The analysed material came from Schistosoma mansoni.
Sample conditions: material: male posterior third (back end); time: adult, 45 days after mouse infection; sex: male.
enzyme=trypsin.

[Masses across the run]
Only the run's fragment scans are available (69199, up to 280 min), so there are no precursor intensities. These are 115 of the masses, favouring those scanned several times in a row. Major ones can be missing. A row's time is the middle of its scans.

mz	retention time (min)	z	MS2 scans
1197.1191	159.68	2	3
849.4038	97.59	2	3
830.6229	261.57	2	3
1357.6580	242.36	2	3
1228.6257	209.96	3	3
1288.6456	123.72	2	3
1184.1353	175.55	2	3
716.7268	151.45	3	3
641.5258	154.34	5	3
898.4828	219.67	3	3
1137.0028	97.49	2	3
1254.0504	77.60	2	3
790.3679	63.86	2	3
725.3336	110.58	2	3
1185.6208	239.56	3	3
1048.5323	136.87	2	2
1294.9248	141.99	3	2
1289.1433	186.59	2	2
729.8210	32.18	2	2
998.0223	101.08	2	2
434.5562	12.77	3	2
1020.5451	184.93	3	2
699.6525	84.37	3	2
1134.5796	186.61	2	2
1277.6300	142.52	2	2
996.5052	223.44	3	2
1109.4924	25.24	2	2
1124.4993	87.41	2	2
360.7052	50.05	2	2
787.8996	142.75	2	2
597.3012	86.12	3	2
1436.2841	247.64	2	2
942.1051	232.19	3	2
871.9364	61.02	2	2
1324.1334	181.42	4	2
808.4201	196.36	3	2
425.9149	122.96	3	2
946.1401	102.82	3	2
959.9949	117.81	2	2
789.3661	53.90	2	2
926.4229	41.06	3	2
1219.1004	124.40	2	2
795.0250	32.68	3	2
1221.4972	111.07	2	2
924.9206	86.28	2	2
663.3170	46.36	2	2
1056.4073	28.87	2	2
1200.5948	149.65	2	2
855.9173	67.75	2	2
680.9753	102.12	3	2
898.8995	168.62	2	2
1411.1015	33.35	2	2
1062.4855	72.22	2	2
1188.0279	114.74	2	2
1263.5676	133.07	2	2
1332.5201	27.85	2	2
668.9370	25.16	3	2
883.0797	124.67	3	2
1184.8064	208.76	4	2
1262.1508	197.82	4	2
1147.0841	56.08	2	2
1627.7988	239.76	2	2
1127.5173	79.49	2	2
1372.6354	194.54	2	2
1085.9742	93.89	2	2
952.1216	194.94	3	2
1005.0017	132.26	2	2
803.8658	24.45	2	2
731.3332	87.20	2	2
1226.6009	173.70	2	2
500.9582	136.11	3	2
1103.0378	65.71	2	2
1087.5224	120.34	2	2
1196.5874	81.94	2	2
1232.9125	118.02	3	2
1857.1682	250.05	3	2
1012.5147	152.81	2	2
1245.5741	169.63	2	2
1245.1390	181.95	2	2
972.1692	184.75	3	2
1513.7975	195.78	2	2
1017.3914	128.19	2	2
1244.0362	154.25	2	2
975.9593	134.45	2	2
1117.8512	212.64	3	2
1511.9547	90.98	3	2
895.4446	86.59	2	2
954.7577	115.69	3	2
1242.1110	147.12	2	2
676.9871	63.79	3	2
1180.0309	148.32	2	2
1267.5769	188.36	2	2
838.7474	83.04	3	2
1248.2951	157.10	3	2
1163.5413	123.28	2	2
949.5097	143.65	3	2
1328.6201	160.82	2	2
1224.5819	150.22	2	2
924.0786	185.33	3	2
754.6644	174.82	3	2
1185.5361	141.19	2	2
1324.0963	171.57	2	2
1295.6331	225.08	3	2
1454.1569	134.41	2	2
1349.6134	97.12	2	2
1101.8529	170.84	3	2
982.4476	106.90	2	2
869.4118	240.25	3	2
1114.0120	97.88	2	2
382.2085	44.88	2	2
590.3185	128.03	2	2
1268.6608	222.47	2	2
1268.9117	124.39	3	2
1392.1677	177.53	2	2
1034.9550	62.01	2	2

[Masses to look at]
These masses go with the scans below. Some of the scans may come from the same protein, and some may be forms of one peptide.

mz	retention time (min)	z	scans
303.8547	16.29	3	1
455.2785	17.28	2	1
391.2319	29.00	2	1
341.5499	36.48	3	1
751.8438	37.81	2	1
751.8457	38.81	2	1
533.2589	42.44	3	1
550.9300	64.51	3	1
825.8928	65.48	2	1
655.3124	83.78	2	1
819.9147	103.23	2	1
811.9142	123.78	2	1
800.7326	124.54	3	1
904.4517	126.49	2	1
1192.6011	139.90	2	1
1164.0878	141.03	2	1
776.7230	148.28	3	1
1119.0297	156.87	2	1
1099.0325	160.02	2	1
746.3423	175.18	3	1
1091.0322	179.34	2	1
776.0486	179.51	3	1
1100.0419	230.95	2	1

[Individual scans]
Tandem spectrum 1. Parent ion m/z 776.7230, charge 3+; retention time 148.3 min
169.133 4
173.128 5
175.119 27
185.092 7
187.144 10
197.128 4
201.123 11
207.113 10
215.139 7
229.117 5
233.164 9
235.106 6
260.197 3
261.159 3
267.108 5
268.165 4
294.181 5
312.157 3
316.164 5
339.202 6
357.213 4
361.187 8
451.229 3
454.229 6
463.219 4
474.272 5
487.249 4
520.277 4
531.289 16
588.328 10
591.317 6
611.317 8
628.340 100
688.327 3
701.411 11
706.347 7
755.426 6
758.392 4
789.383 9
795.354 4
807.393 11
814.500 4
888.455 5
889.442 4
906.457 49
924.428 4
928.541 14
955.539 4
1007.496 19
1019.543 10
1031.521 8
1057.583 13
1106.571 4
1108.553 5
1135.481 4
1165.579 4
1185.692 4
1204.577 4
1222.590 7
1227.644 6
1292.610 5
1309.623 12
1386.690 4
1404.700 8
Peak annotations:
y1 175.12
y3 361.19
y4 474.27
y5 531.29
y6 628.34
y9 1007.50
y10 1108.55
y11 1165.58
y12 1222.59
y13 1309.62
b3 357.21
b4 520.28
b5 591.32
b6 706.35
b7 807.39
b8 906.46
b9 1019.54
b10 1106.57
y6-17 611.32
y7-17 758.39
y12-18 1204.58
y13-17 1292.61
b3-18 339.20
b6-18 688.33
b7-18 789.38
b8-18 888.46
b8-17 889.44
b14-18 1404.70
internal TV-28 173.13
internal TV 201.12
internal YA-28 207.11
internal DL 229.12
internal YA 235.11
internal PGI 268.17
internal PGIAD 454.23
internal DLYA 463.22
Best hit: KDLYAN(deam)TVLSGGTTMFPGIADR, very high

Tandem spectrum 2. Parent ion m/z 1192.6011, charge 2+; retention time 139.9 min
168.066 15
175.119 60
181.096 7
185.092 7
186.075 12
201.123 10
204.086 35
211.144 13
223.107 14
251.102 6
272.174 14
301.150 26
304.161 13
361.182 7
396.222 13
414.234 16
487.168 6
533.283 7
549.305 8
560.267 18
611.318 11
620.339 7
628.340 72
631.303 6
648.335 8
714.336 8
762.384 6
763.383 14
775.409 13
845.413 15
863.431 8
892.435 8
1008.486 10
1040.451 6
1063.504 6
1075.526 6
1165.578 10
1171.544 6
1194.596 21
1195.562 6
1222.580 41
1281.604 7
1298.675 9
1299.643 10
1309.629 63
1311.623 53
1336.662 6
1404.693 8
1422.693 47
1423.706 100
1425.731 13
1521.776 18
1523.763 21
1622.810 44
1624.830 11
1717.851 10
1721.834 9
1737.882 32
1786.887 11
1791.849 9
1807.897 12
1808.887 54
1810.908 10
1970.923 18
Against scan 1, this peptide measures about 56.04 Da heavier. Recurring here: that scan's y1, y3, y6, y11, y12 and y13. Shifted by that mass: that scan's b6 to 762.38, b7 to 863.43.
Peak annotations:
y1 175.12
y3 361.18
y6 628.34
y7 775.41
y11 1165.58
y12 1222.58
y13 1309.63
y14 1422.69
y15 1521.78
y16 1622.81
y18 1807.90
b2 301.15
b3 414.23
b5 648.34
b6 762.38
b7 863.43
y6-17 611.32
y14-18 1404.69
b3-18 396.22
b4-17 560.27
b5-17 631.30
b7-18 845.41
a5 620.34
internal TV 201.12
Best hit: (cam)-KDLYANTVLSGGTTMFPGIADR, moderate

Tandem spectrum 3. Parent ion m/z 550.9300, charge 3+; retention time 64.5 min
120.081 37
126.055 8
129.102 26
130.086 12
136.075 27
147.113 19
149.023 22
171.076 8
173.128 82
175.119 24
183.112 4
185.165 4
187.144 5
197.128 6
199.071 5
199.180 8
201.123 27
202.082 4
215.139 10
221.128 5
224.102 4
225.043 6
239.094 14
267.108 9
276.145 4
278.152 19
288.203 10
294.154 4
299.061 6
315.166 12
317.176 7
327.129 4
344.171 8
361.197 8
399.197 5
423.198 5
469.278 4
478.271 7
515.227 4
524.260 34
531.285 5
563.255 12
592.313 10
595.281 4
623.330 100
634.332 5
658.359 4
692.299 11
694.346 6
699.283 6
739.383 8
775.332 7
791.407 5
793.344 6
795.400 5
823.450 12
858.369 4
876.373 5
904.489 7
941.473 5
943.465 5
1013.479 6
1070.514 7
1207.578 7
Peak annotations:
y1 147.11
y2 278.15
y4 478.27
y5 592.31
y6 739.38
y8 941.47
y9 1070.51
y10 1207.58
y1-18 129.10
y1-17 130.09
y10-18^2+ 595.28
b2-18 199.07
b4-18 327.13
b6-18 563.26
b7-18 692.30
b8-18 793.34
internal GVH 294.15
internal NSI 315.17
internal GVHE 423.20
immonium F 120.08
Best hit: ESAGVHETTFNSIMK, very high

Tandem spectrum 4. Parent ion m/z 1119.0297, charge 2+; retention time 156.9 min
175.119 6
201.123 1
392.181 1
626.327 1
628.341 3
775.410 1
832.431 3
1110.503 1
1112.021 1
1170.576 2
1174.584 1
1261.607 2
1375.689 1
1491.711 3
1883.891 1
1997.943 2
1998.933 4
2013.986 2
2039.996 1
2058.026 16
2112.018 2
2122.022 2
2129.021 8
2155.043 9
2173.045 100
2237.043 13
Peak annotations: nothing assigned
Best hit: none found

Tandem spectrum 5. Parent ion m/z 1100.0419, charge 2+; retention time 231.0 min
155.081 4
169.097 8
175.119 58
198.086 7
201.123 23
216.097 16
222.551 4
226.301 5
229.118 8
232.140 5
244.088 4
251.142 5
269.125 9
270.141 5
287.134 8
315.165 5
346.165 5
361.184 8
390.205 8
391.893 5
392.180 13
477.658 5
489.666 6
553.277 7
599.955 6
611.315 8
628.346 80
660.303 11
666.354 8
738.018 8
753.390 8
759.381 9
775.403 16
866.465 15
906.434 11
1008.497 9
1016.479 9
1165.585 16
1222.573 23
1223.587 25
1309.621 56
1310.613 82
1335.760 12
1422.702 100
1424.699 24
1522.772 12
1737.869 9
Compared with scan 1, this peptide measures about 129.08 Da lighter. Shared peaks include that scan's y1, y3, y6, y11, y12 and y13.
Peak annotations:
y1 175.12
y3 361.18
y6 628.35
y7 775.40
y8 906.43
y11 1165.59
y12 1222.57
y13 1309.62
y14 1422.70
b2 229.12
b3 392.18
b14 1424.70
y6-17 611.32
b6-18 660.30
b7-18 759.38
a2 201.12
internal PG 155.08
internal NT-18 198.09
internal NT 216.10
internal ANT-18 269.13
internal ANT 287.13
internal NTV 315.17
y12 isotope 1223.59
Best hit: DLYANTVLSGGTTMFPGIADR, very high

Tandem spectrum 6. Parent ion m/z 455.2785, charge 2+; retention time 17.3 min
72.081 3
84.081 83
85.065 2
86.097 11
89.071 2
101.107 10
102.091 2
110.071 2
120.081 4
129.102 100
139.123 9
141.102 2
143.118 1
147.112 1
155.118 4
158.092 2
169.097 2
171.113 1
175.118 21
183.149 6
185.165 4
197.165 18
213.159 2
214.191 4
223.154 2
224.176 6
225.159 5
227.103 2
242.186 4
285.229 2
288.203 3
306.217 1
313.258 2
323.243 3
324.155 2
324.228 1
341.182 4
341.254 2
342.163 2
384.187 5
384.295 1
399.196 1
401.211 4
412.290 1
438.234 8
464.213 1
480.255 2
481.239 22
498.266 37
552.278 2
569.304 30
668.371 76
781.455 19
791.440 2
Peak annotations:
y1 175.12
y3 401.21
y4 498.27
y5 569.30
y6 668.37
y7 781.46
b2 242.19
b3 341.25
b4 412.29
y1-17 158.09
y3-17 384.19
y4-18 480.26
y4-17 481.24
y5-17 552.28
b2-18 224.18
b2-17 225.16
b3-18 323.24
b3-17 324.23
a1 101.11
a2 214.19
a3 313.26
a4 384.30
internal AP-28 141.10
internal VA-28 143.12
internal AP 169.10
internal VA 171.11
internal IV-28 185.17
internal IV 213.16
internal PE 227.10
internal PPE 324.16
immonium V 72.08
immonium K-17 84.08
immonium L/I 86.10
Best hit: KIVAPPER, very high

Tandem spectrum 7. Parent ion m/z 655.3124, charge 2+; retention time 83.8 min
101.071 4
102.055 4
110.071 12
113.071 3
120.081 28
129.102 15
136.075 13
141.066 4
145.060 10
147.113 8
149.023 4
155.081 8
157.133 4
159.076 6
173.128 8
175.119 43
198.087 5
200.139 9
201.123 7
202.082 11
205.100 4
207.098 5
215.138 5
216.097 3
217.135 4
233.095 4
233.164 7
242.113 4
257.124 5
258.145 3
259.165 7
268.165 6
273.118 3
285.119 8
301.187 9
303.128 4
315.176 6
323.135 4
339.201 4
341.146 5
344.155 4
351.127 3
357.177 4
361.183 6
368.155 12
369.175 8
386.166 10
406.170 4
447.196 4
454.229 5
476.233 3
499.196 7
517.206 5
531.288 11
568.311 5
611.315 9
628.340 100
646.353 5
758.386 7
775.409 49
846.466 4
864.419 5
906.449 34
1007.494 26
Compared with scan 5, the neutral mass is about 889.46 Da lighter. The peaks in common include scan 5's y1, y3, y6, y7 and y8.
Peak annotations:
y1 175.12
y3 361.18
y5 531.29
y6 628.34
y7 775.41
y8 906.45
y9 1007.49
b2 145.06
b3 202.08
b4 303.13
y2-17 273.12
y3-17 344.16
y6-17 611.32
y7-17 758.39
b4-18 285.12
b5-18 386.17
b6-18 517.21
internal GT-18 141.07
internal PG 155.08
internal GT 159.08
internal GGT-18 198.09
internal TM-28 205.10
internal GGT 216.10
internal TM 233.10
internal PGI 268.17
internal PGIA 339.20
internal GIAD 357.18
internal PGIAD 454.23
immonium F 120.08
Best hit: SGGTTMFPGIADR, very high

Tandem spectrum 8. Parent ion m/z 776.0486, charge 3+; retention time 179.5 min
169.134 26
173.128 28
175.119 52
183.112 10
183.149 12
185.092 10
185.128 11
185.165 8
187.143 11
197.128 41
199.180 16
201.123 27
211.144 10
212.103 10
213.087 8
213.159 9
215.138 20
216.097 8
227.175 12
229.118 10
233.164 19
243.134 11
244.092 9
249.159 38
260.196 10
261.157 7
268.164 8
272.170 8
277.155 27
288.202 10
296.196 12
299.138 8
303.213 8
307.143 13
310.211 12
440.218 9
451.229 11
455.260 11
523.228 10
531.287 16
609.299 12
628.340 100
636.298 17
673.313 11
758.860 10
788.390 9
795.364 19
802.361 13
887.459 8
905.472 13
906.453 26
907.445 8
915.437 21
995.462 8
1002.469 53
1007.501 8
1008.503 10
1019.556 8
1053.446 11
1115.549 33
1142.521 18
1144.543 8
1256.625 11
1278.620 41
Peak annotations: nothing assigned
Best hit: no reliable match

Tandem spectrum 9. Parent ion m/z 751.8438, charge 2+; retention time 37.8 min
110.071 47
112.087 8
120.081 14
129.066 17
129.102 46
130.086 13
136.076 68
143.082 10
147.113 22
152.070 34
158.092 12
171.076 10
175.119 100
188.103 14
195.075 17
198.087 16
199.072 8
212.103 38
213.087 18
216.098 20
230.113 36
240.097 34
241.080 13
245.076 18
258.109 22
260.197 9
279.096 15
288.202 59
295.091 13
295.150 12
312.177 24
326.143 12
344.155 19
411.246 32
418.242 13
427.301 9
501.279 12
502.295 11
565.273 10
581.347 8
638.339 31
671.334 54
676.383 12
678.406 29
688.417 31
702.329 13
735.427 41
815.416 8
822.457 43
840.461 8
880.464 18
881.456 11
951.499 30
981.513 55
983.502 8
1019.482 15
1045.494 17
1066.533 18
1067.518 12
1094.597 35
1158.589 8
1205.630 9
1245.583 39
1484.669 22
Peak annotations: nothing assigned
Best hit: unknown

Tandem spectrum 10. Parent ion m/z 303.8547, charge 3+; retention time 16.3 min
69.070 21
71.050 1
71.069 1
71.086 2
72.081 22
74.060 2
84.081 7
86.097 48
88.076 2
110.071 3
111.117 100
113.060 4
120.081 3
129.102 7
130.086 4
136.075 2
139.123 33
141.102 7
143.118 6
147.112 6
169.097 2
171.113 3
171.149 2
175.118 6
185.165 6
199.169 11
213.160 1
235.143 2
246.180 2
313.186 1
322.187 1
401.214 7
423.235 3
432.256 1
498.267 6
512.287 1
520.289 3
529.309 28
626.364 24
Peak annotations:
y1 147.11
y1^2+ 74.06
y3 432.26
y4 529.31
y5 626.36
b2 213.16
y1-18 129.10
y1-17 130.09
y4-17 512.29
a2 185.17
immonium V 72.08
immonium K-17 84.08
immonium L/I 86.10
Best hit: IVAPPERK, very high

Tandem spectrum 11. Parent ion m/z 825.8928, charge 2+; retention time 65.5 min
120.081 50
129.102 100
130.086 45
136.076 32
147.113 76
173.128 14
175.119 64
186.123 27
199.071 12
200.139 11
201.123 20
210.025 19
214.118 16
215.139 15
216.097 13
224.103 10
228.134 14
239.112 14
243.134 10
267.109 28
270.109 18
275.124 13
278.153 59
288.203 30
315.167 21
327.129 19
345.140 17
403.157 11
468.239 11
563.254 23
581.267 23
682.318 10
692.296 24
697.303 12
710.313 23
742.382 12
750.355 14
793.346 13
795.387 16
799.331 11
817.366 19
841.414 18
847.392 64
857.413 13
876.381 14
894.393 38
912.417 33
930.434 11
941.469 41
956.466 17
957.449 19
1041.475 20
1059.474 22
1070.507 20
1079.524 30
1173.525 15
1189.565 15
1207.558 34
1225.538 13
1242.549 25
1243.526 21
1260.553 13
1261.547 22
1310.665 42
The same neutral mass as scan 3, at another charge. The peaks in common include scan 3's y1, y2, y8, y9 and y10.
Peak annotations:
y1 147.11
y2 278.15
y8 941.47
y9 1070.51
y10 1207.56
b4 345.14
b6 581.27
b7 710.31
b9 912.42
b10 1059.47
b11 1173.53
b12 1260.55
y1-18 129.10
y1-17 130.09
y10-18 1189.57
b2-18 199.07
b3-18 270.11
b4-18 327.13
b6-18 563.25
b7-18 692.30
b8-18 793.35
b9-18 894.39
b10-18 1041.48
b12-18 1242.55
b12-17 1243.53
a7 682.32
precursor-17^2+ 817.37
internal SI-28 173.13
internal SI 201.12
internal SAG 216.10
internal AGV 228.13
internal HE-28 239.11
internal HE 267.11
internal NSI 315.17
immonium F 120.08
Best hit: ESAGVHETTFNSIMK, very high

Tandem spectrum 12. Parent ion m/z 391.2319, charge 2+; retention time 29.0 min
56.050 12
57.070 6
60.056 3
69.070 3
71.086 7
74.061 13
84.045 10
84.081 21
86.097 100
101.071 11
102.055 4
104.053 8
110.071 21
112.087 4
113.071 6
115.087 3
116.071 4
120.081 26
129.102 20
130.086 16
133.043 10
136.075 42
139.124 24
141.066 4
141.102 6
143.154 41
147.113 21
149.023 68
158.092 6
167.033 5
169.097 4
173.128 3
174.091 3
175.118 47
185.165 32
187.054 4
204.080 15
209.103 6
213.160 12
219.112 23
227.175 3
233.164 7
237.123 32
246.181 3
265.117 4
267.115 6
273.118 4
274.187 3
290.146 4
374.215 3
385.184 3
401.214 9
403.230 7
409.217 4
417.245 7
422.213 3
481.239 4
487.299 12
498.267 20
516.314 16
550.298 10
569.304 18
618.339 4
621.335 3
Compared with scan 10, the neutral mass is about 128.09 Da lighter. The peaks in common include scan 10's b2. Moved by the same mass: scan 10's y4 to 401.21 (y3 here), y5 to 498.27 (y4 here).
Peak annotations:
y1 175.12
y3 401.21
y4 498.27
y5 569.30
b2 213.16
y1-17 158.09
y4-17 481.24
a2 185.17
immonium E-18 84.05
immonium L/I 86.10
immonium E 102.06
immonium R-17 112.09
Best hit: IVAPPER, high

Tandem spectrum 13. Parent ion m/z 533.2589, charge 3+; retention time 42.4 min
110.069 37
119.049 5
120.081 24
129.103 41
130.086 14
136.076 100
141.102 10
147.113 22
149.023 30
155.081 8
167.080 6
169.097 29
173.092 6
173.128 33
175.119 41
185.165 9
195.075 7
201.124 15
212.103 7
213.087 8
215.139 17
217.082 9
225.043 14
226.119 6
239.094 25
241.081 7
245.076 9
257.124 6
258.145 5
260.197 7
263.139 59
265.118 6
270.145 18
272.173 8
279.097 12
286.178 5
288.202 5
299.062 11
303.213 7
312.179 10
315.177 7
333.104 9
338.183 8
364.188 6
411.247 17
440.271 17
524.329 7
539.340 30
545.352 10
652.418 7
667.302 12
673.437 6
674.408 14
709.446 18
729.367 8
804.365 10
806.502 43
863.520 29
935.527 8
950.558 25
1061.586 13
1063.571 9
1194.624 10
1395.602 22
Peak annotations:
y1 147.11
y2 303.21
y3 440.27
y4 539.34
y5 652.42
y6 709.45
y7 806.50
y8 863.52
y9 950.56
y11 1194.62
b2 241.08
y1-18 129.10
y1-17 130.09
y10-18 1061.59
a2 213.09
internal GPG 212.10
immonium H 110.07
immonium Y 136.08
Best hit: (pyro)-QEYDESGPGIVHRK, very high

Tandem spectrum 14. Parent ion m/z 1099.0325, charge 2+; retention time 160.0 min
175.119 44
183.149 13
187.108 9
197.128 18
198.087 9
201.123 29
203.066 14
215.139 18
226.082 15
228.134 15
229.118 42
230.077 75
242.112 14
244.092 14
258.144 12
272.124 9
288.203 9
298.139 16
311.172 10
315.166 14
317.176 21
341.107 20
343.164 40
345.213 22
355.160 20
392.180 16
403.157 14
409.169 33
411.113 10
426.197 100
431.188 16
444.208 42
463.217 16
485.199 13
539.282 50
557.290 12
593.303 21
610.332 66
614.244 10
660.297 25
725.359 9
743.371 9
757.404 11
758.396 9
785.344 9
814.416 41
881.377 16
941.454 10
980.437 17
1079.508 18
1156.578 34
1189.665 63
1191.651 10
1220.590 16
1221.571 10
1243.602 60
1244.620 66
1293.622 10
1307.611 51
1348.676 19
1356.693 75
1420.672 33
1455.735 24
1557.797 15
Against scan 5, this peptide measures about 2.02 Da lighter. Recurring here: scan 5's b2, b3 and y1. Shifted by that mass: scan 5's y13 to 1307.61, y14 to 1420.67.
Peak annotations:
y1 175.12
y6 610.33
y7 757.40
y12 1220.59
y13 1307.61
y14 1420.67
b2 229.12
b3 392.18
b4 463.22
b13 1293.62
y6-17 593.30
y12-64 1156.58
y13-64 1243.60
y14-64 1356.69
b6-18 660.30
a2 201.12
internal LSG 258.14
internal NTV 315.17
Best hit: DLYANTVLSGGTTM(ox)FPGIAD(-h2o)R, high

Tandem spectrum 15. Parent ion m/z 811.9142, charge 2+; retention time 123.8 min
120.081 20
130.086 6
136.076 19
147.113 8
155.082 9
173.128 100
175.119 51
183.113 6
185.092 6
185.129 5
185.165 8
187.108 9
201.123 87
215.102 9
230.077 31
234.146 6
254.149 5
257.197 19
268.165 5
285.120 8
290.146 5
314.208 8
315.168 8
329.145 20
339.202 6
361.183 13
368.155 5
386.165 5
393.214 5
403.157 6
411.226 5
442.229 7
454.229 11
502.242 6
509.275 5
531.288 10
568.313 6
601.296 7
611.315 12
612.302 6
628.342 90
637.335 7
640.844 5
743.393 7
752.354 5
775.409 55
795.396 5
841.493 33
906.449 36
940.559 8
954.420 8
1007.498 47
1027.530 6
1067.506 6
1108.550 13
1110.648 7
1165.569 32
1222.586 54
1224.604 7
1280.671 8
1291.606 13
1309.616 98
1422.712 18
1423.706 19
Relative to scan 7, the neutral mass is about 313.20 Da heavier. Shared peaks include that scan's y1, y3, y5, y6, y7, y8 and y9.
Peak annotations:
y1 175.12
y2 290.15
y3 361.18
y5 531.29
y6 628.34
y7 775.41
y8 906.45
y9 1007.50
y10 1108.55
y11 1165.57
y12 1222.59
y13 1309.62
y14 1422.71
b2 201.12
b3 314.21
y6-17 611.32
y13-18 1291.61
b2-18 183.11
a2 173.13
internal PG 155.08
internal IA 185.13
internal PGI 268.17
internal LSGG 315.17
internal PGIA 339.20
internal PGIAD 454.23
immonium F 120.08
y14 isotope 1423.71
Best hit: TVLSGGTTMFPGIADR, very high

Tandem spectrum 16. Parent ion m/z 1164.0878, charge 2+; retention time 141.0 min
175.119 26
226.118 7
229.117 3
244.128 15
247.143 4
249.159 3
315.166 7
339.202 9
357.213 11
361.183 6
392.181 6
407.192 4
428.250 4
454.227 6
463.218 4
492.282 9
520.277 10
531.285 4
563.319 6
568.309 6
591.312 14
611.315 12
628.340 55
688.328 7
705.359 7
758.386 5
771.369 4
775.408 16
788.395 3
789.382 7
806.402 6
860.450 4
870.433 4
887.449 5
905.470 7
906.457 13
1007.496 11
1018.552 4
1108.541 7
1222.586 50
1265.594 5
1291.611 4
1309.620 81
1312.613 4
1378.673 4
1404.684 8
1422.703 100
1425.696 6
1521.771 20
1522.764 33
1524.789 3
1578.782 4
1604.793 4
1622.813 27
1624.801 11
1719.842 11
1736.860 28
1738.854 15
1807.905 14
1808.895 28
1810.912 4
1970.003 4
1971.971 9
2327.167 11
Compared with scan 1, this peptide measures about 0.99 Da lighter. The peaks in common include that scan's y1, y3, y5, y6, y9, y10, y12 and y13. Moved by the same mass: scan 1's b6 to 705.36, b7 to 806.40, b8 to 905.47, b9 to 1018.55.
Peak annotations:
y1 175.12
y3 361.18
y5 531.29
y6 628.34
y7 775.41
y8 906.46
y9 1007.50
y10 1108.54
y12 1222.59
y13 1309.62
y14 1422.70
y15 1521.77
y16 1622.81
y17 1736.86
y18 1807.91
b2 244.13
b3 357.21
b4 520.28
b5 591.31
b6 705.36
b7 806.40
b8 905.47
b9 1018.55
y6-17 611.32
y7-17 758.39
y13-18 1291.61
y16-18 1604.79
y17-17 1719.84
b2-18 226.12
b3-18 339.20
b6-17 688.33
b7-18 788.40
b7-17 789.38
a4 492.28
a5 563.32
precursor 2327.17
internal DL 229.12
internal NTV 315.17
internal DLY 392.18
internal NTVL 428.25
internal PGIAD 454.23
internal DLYA 463.22
y15 isotope 1522.76
y18 isotope 1808.90
Best hit: KDLYANTVLSGGTTMFPGIADR, very high

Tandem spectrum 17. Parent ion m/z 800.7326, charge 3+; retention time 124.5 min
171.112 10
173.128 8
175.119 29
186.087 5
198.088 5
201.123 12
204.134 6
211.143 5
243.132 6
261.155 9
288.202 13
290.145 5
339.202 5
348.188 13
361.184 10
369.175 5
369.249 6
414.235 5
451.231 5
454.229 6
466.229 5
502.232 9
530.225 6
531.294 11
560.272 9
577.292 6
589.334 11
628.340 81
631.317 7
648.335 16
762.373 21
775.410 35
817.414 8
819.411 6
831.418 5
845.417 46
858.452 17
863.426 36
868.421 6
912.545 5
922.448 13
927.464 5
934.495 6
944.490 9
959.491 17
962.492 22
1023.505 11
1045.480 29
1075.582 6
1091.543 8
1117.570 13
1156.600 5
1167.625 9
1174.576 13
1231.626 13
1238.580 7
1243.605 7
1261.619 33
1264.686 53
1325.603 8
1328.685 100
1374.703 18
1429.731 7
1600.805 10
Relative to scan 16, this peptide measures about 73.01 Da heavier. The peaks in common include that scan's y1, y3, y5, y6 and y7.
Peak annotations:
y1 175.12
y2 290.15
y3 361.18
y5 531.29
y6 628.34
y7 775.41
y8 922.45
y9 1023.51
y12 1238.58
y13 1325.60
b3 414.24
b4 577.29
b5 648.34
b6 762.37
b7 863.43
b8 962.49
b9 1075.58
y8-64 858.45
y9-64 959.49
y11-64 1117.57
y13-64 1261.62
y14-64 1374.70
y17-17^2+ 868.42
b4-17 560.27
b5-17 631.32
b7-18 845.42
b8-18 944.49
a8 934.50
internal GI 171.11
internal TV-28 173.13
internal AN 186.09
internal TV 201.12
internal PGIA 339.20
internal PGIAD 454.23
Best hit: (cam)-KDLYANTVLSGGTTM(ox)FPGIADR, moderate

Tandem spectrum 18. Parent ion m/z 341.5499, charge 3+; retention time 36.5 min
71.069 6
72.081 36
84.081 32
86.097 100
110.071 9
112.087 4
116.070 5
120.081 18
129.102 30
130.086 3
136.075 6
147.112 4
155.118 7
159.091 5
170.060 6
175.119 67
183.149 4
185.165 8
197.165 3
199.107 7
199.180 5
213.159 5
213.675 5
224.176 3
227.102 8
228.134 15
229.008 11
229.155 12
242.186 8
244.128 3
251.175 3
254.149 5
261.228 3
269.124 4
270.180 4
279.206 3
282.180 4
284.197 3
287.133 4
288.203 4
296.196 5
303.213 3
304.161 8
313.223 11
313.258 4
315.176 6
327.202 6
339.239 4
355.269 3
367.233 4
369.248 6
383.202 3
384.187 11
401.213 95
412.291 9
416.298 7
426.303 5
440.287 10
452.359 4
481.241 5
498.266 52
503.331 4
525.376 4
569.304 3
Relative to scan 6, this peptide measures about 113.09 Da heavier. Recurring here: scan 6's y1, y3, y4 and y5. Moved by the same mass: that scan's b2 to 355.27 (b3 here), b4 to 525.38 (b5 here).
Peak annotations:
y1 175.12
y2 304.16
y3 401.21
y4 498.27
y5 569.30
b2 242.19
b3 355.27
b5 525.38
y2-17 287.13
y3-18 383.20
y3-17 384.19
y4-17 481.24
b2-18 224.18
internal IV-28 185.17
internal PE-28 199.11
internal IV 213.16
internal PE 227.10
internal IVA 284.20
internal KIVA 412.29
immonium V 72.08
immonium K-17 84.08
immonium L/I 86.10
immonium R-17 112.09
Best hit: IKIVAPPER, very high

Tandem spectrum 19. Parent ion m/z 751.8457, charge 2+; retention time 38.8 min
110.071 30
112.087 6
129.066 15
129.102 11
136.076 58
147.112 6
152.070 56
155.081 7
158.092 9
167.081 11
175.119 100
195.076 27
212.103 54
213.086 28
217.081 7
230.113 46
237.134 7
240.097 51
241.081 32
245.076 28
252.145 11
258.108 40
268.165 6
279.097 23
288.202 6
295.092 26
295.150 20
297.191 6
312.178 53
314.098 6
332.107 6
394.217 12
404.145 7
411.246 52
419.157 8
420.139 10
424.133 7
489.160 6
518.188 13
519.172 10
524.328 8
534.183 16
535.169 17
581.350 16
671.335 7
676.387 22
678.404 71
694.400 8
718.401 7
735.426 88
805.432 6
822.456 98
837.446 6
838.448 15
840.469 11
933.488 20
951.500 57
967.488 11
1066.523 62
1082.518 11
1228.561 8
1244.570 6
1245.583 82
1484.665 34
Peak annotations: nothing assigned
Best hit: unidentified

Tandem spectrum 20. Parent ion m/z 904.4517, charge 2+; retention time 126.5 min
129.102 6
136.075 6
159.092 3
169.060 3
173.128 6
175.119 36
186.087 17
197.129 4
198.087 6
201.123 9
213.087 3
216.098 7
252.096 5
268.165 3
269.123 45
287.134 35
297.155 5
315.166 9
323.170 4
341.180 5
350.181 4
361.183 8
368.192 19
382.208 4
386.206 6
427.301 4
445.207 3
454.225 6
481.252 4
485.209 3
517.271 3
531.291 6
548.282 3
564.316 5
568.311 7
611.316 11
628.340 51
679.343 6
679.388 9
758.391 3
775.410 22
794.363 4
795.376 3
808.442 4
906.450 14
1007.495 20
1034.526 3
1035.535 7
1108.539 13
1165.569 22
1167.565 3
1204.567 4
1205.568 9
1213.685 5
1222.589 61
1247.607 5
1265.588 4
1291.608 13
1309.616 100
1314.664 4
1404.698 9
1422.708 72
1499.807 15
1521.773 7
Relative to scan 15, the neutral mass is about 185.07 Da heavier. Shared peaks include scan 15's y7, y8, y9, y10, y11, y12, y13 and y14. Shifted by that mass: scan 15's b2 to 386.21 (b4 here).
Peak annotations:
y1 175.12
y3 361.18
y5 531.29
y6 628.34
y7 775.41
y8 906.45
y9 1007.50
y10 1108.54
y11 1165.57
y12 1222.59
y13 1309.62
y14 1422.71
y15 1521.77
b2 186.09
b3 287.13
b4 386.21
y6-17 611.32
y7-17 758.39
y12-18 1204.57
y12-17 1205.57
y13-18 1291.61
y14-18 1404.70
b2-17 169.06
b3-18 269.12
b4-18 368.19
b6-18 568.31
internal TV-28 173.13
internal NT-18 198.09
internal TV 201.12
internal NT 216.10
internal PGI 268.17
internal NTV-18 297.16
internal NTV 315.17
Best hit: ANTVLSGGTTMFPGIADR, very high

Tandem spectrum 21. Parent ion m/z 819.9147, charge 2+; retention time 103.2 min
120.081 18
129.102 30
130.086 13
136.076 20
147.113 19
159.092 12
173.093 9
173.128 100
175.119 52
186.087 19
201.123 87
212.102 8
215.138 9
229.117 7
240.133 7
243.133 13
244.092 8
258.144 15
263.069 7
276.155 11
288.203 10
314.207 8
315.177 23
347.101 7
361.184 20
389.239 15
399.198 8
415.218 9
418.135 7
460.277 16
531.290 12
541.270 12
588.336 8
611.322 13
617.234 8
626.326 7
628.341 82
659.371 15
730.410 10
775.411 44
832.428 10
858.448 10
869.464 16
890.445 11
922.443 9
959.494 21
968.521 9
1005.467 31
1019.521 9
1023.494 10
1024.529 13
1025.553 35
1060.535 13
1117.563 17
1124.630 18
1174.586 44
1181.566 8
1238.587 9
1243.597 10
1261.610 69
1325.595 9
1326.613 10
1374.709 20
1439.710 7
Compared with scan 15, this peptide measures about 16.00 Da heavier. The peaks in common include scan 15's b2, b3, y1, y3, y5, y6 and y7. Moved by the same mass: that scan's y8 to 922.44, y9 to 1023.49, y11 to 1181.57, y12 to 1238.59.
Peak annotations:
y1 175.12
y3 361.18
y5 531.29
y6 628.34
y7 775.41
y8 922.44
y9 1023.49
y11 1181.57
y12 1238.59
b2 201.12
b3 314.21
y6-17 611.32
y8-64 858.45
y9-64 959.49
y10-64 1060.54
y11-64 1117.56
y12-64 1174.59
y13-64 1261.61
y14-64 1374.71
a2 173.13
internal LSG-18 240.13
internal LSG 258.14
immonium F 120.08
Best hit: TVLSGGTTM(ox)FPGIADR, very high

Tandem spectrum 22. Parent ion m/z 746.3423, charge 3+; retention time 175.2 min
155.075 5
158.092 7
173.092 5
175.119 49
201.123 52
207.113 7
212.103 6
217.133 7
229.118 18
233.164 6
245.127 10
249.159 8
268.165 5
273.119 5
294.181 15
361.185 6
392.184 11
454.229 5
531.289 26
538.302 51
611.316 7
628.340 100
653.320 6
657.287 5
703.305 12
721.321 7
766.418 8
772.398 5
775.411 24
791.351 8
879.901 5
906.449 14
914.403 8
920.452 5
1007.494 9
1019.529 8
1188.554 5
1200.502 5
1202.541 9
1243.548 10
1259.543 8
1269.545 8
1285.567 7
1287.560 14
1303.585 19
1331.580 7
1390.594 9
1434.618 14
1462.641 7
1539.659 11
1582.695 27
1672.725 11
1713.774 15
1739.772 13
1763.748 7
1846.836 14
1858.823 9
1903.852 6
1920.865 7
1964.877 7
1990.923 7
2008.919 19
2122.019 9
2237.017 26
Peak annotations: nothing assigned
Best hit: no reliable match

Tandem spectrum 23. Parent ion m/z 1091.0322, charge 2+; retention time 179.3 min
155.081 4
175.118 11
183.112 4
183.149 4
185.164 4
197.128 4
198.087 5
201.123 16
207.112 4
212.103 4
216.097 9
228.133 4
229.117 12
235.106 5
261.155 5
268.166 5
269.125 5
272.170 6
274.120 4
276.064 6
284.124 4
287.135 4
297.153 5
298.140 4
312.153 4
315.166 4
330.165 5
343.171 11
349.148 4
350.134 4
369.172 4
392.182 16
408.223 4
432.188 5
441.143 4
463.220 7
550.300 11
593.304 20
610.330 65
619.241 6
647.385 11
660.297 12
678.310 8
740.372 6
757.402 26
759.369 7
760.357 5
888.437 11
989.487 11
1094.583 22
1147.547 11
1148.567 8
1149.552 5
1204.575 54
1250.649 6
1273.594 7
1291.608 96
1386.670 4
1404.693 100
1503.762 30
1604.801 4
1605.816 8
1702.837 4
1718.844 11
Compared with scan 14, this peptide measures about 16.00 Da lighter. Recurring here: that scan's b2, b3, b4, y1, y6 and y7. Shifted by that mass: that scan's y12 to 1204.58, y13 to 1291.61, y14 to 1404.69.
Peak annotations:
y1 175.12
y3 343.17
y6 610.33
y7 757.40
y8 888.44
y9 989.49
y11 1147.55
y12 1204.58
y13 1291.61
y14 1404.69
y15 1503.76
y16 1604.80
y17 1718.84
b2 229.12
b3 392.18
b4 463.22
b6 678.31
y6-17 593.30
y7-17 740.37
y13-18 1273.59
y14-18 1386.67
b6-18 660.30
b7-18 759.37
b7-17 760.36
a2 201.12
internal PG 155.08
internal NT-18 198.09
internal YA-28 207.11
internal NT 216.10
internal YA 235.11
internal PGI 268.17
internal ANT-18 269.13
internal ANT 287.14
internal NTV-18 297.15
internal NTV 315.17
internal YAN 349.15
Best hit: DLYANTVLSGGTTMFPGIAD(-h2o)R, high

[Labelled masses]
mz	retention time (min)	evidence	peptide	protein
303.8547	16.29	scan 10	IVAPPERK	Actin-2 (P53471)
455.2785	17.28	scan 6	KIVAPPER	Actin-2 (P53471)
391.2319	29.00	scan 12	IVAPPER	Actin-2 (P53471)
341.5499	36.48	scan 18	IKIVAPPER	Actin-2 (P53471)
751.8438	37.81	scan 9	not assigned	-
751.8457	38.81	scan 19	not assigned	-
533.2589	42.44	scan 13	(pyro)-QEYDESGPGIVHRK	Actin-2 (P53471)
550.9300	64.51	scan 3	ESAGVHETTFNSIMK	Actin-2 (P53471)
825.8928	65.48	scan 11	ESAGVHETTFNSIMK	Actin-2 (P53471)
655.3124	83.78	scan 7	SGGTTMFPGIADR	Actin-2 (P53471)
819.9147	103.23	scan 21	TVLSGGTTM(ox)FPGIADR	Actin-2 (P53471)
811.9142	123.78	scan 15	TVLSGGTTMFPGIADR	Actin-2 (P53471)
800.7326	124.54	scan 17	(cam)-KDLYANTVLSGGTTM(ox)FPGIADR (uncertain)	Actin-2 (P53471), if the peptide is right
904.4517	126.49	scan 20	ANTVLSGGTTMFPGIADR	Actin-2 (P53471)
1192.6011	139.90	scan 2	(cam)-KDLYANTVLSGGTTMFPGIADR (uncertain)	Actin-2 (P53471), if the peptide is right
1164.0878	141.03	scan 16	KDLYANTVLSGGTTMFPGIADR	Actin-2 (P53471)
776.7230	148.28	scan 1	KDLYAN(deam)TVLSGGTTMFPGIADR	Actin-2 (P53471)
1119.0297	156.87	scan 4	not assigned	-
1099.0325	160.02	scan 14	DLYANTVLSGGTTM(ox)FPGIAD(-h2o)R	Actin-2 (P53471)
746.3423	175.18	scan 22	not assigned	-
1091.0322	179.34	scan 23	DLYANTVLSGGTTMFPGIAD(-h2o)R	Actin-2 (P53471)
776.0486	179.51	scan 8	not assigned	-
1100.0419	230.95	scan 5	DLYANTVLSGGTTMFPGIADR	Actin-2 (P53471)

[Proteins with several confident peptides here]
- Scans 1, 3, 5, 6, 7, 10, 11, 12, 13, 14, 15, 16, 18, 20, 21 and 23: 11 peptides of Actin-2 (P53471). These scans cover residues 271-285, 292-313, 328-337 and 361-374 of its 376 residues. Scans 2 and 17 may belong here too.